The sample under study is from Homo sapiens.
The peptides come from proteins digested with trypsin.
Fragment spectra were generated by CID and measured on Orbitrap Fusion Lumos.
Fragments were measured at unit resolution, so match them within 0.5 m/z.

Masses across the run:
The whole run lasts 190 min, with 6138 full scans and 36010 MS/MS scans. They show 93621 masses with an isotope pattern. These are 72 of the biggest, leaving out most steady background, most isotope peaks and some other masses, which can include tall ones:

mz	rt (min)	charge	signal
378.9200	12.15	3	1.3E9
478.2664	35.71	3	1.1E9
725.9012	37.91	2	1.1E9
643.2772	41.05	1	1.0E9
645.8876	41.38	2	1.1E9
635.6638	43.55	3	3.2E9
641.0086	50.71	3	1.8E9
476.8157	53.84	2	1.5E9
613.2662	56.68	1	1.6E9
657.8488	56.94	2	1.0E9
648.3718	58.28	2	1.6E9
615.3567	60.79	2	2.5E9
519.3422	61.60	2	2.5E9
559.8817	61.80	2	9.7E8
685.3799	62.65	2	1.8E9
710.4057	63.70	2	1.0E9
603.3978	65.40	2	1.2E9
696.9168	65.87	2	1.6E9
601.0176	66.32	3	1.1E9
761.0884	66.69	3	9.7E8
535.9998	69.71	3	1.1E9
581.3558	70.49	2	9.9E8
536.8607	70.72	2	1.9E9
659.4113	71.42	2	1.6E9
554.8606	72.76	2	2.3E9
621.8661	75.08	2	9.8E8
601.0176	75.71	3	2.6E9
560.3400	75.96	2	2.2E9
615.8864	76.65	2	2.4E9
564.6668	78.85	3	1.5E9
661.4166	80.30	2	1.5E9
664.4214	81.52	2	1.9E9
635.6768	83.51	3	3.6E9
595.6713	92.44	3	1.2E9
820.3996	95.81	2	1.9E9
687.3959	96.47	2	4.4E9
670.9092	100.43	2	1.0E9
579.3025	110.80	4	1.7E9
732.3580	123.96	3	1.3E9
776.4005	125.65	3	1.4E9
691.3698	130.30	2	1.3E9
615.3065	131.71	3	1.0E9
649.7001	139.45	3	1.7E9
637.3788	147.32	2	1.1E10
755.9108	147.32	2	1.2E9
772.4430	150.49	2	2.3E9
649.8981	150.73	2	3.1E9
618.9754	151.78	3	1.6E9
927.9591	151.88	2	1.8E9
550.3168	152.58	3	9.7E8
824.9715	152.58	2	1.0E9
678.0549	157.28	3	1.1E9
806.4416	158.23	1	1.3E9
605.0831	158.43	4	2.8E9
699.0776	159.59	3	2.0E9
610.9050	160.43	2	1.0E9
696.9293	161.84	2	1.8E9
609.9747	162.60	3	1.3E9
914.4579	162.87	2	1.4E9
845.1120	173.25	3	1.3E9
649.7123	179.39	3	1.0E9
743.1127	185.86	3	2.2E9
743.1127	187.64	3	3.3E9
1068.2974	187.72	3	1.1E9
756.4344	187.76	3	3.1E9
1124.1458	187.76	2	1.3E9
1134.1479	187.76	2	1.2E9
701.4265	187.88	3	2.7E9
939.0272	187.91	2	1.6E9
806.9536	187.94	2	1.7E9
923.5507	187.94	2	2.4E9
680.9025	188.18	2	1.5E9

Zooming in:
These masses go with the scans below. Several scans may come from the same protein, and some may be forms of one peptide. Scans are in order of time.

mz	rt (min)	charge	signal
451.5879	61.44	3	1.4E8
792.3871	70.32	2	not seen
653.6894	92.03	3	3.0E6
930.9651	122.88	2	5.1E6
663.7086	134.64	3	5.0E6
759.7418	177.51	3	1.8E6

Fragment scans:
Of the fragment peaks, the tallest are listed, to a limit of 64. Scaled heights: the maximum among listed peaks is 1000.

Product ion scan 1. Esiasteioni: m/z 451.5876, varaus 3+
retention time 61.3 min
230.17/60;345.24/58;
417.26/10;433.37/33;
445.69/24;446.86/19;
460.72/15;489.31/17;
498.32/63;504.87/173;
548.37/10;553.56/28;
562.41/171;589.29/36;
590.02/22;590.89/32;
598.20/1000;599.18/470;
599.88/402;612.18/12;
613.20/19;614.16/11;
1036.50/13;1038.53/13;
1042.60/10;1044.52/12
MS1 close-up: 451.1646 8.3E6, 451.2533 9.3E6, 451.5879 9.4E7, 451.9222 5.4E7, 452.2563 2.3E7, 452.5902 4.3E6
Sequence: (tmt)-DFEDLAGK(tmt)
Chance of being right: 0.85
Source protein: tRNA (guanine(6)-N(2))-methyltransferase THUMP3 (THUMPD3, Q9BV44)
Annotation: {"y2": 433.37, "y7(2+)": 504.87, "b1": 345.24, "prec-H2O(3+)": 445.69}

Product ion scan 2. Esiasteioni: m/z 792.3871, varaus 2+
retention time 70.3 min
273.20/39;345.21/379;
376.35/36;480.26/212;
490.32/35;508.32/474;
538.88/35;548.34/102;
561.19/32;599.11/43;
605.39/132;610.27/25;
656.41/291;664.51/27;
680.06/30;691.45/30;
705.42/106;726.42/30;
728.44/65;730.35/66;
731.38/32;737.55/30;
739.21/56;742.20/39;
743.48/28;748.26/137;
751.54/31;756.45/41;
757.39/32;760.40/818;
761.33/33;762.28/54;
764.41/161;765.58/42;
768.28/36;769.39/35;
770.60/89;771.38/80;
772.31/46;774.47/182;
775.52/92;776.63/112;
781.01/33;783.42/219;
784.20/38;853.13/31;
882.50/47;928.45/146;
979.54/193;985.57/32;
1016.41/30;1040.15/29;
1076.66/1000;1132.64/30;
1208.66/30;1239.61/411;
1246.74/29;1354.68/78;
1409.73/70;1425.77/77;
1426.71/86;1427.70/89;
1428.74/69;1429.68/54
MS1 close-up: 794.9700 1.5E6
Sequence: (tmt)-DYPPPEGFGGYR
Chance of being right: 0.98
Source protein: Nuclear factor of activated T-cells, cytoplasmic 4 (NFATC4, Q14934)
Annotation: {"y6": 656.41, "y8": 882.50, "y9": 979.54, "y10": 1076.66, "y10(2+)": 538.88, "y11": 1239.61, "b1": 345.21, "b2": 508.32, "b3": 605.39, "b6": 928.45, "b7": 985.57, "b8": 1132.64, "b10": 1246.74, "b11": 1409.73, "a2": 480.26, "prec-H2O(2+)": 783.42}

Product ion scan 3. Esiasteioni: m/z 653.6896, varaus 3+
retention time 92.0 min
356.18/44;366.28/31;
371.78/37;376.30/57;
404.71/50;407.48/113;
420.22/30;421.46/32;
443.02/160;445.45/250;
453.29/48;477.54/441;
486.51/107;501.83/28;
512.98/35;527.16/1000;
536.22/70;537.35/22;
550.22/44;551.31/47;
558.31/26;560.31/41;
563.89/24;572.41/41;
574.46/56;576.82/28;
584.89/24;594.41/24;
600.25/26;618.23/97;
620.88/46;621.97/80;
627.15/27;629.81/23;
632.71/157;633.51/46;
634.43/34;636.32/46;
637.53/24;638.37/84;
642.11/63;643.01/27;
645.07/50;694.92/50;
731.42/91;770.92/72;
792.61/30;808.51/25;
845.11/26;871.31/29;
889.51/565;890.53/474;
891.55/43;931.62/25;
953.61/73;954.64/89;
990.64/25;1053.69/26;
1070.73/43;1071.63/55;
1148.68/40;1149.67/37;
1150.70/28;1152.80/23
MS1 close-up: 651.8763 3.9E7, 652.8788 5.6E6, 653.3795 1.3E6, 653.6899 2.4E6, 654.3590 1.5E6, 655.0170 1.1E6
Sequence: (tmt)-VVSVQAASVPIEC(cam)SQR
Chance of being right: 0.60
Source protein: Nuclear factor of activated T-cells, cytoplasmic 4 (NFATC4, Q14934), if the peptide is right
Annotation: {"y4": 550.22, "y7": 889.51, "y7(2+)": 445.45, "b6(2+)": 407.48, "b7(2+)": 443.02, "b8(2+)": 486.51, "b9": 1070.73, "b8-NH3": 954.64, "b8-H2O(2+)": 477.54, "b9-H2O(2+)": 527.16}

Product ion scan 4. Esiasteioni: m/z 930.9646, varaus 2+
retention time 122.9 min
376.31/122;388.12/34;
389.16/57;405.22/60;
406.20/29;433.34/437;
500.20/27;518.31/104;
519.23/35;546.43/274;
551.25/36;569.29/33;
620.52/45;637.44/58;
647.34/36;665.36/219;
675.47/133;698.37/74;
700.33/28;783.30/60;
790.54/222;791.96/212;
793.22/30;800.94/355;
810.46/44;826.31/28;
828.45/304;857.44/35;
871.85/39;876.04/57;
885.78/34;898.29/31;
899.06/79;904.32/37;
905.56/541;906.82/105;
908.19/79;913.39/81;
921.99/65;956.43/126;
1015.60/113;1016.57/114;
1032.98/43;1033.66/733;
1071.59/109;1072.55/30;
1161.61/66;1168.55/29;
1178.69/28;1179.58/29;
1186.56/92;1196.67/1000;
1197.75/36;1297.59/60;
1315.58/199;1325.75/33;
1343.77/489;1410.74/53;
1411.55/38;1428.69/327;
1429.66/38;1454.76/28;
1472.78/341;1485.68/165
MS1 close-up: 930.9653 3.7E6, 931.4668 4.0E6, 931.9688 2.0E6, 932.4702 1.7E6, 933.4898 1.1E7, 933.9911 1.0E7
Sequence: FLQEFYQDDELGK(tmt)
Chance of being right: 0.99
Source protein: DNA replication licensing factor MCM7 (MCM7, P33993)
Annotation: {"y1": 376.31, "y2": 433.34, "y3": 546.43, "y4": 675.47, "y5": 790.54, "y6": 905.56, "y7": 1033.66, "y8": 1196.67, "y9": 1343.77, "y10": 1472.78, "y11(2+)": 800.94, "y12(2+)": 857.44, "b3": 389.16, "b4": 518.31, "b5": 665.36, "b6": 828.45, "b7": 956.43, "b8": 1071.59, "b9": 1186.56, "b10": 1315.58, "b11": 1428.69, "b12": 1485.68, "y7-H2O": 1015.60, "y7-NH3": 1016.57, "y8-H2O": 1178.69, "y8-NH3": 1179.58, "y9-H2O": 1325.75, "y10-H2O": 1454.76, "y11-H2O(2+)": 791.96, "b5-H2O": 647.34, "b6-H2O": 810.46, "b9-H2O": 1168.55, "b10-H2O": 1297.59, "b11-H2O": 1410.74, "a5": 637.44, "prec-H2O(2+)": 921.99, "b4 M+1": 519.23, "b8 M+1": 1072.55, "y8 M+1": 1197.75, "b11-H2O M+1": 1411.55, "b11 M+1": 1429.66}

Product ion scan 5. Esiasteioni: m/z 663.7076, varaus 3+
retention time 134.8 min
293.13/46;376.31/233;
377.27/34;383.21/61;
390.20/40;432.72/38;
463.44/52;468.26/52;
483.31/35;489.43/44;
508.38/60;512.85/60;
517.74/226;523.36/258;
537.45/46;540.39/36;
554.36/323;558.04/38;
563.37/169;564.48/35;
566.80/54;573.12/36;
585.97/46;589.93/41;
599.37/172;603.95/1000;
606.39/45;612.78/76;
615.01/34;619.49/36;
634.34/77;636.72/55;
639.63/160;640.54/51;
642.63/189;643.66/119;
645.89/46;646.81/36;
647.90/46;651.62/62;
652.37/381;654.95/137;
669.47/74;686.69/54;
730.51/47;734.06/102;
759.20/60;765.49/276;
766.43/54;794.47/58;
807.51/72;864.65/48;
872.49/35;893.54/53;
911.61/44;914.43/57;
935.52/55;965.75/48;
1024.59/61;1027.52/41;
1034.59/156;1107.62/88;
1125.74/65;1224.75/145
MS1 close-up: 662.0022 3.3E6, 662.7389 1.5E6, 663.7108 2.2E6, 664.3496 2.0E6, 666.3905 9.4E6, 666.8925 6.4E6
Sequence: (tmt)-LGGPNQDLTVLEM(ox)K(tmt)
Chance of being right: 0.99
Source protein: Protein OS-9 (OS9, Q13438)
Annotation: {"y1": 376.31, "y2": 523.36, "y3": 652.37, "y4": 765.49, "y5": 864.65, "y6(2+)": 483.31, "b4": 554.36, "b7": 911.61, "b8": 1024.59, "b8(2+)": 512.85, "b9": 1125.74, "b9(2+)": 563.37, "b10": 1224.75, "b11(2+)": 669.47, "b12(2+)": 734.06, "b13(2+)": 807.51, "y3-H2O": 634.34, "b7-H2O": 893.54, "b9-H2O": 1107.62, "b10-H2O(2+)": 603.95, "y1 M+1": 377.27, "y4 M+1": 766.43}

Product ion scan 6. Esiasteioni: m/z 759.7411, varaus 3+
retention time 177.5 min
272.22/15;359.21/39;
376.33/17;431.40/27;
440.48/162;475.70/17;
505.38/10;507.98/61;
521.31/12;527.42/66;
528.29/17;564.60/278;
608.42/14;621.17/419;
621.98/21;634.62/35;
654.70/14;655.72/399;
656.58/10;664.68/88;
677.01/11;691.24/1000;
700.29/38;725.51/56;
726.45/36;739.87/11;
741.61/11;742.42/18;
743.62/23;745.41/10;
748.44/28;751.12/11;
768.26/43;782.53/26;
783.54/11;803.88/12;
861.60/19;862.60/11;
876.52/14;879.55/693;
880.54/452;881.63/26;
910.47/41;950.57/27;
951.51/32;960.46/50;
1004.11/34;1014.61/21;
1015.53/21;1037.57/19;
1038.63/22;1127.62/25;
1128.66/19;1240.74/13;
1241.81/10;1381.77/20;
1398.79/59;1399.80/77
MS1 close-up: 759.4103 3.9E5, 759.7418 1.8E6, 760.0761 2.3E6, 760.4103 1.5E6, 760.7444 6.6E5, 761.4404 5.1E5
Sequence: (tmt)-GPEDSWLLLSAPGPTPASPR
Chance of being right: 0.99
Source protein: Nuclear factor of activated T-cells, cytoplasmic 4 (NFATC4, Q14934)
Annotation: {"y3": 359.21, "y5": 527.42, "y7": 725.51, "y8": 782.53, "y9": 879.55, "y9(2+)": 440.48, "y10": 950.57, "y11": 1037.57, "b7": 1014.61, "b8": 1127.62, "b8(2+)": 564.60, "b9": 1240.74, "b9(2+)": 621.17, "b10(2+)": 664.68, "b11": 1398.79, "b12(2+)": 748.44, "b10-H2O(2+)": 655.72, "b11-H2O(2+)": 691.24, "y5 M+1": 528.29, "y8 M+1": 783.54, "y9 M+1": 880.54, "b8 M+1": 1128.66, "b9 M+1": 1241.81}

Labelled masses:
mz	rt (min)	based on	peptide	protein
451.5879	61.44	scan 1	(tmt)-DFEDLAGK(tmt)	THUMPD3
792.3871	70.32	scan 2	(tmt)-DYPPPEGFGGYR	NFATC4
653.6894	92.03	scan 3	(tmt)-VVSVQAASVPIEC(cam)SQR (uncertain)	NFATC4, if the peptide is right
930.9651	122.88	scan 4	FLQEFYQDDELGK(tmt)	MCM7
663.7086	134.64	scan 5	(tmt)-LGGPNQDLTVLEM(ox)K(tmt)	OS9
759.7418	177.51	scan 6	(tmt)-GPEDSWLLLSAPGPTPASPR	NFATC4

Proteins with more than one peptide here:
- Scans 2 and 6: 2 peptides of Nuclear factor of activated T-cells, cytoplasmic 4 (NFATC4, Q14934). These scans cover residues 145-156 and 242-261 of its 902 residues. Scan 3 may belong here too.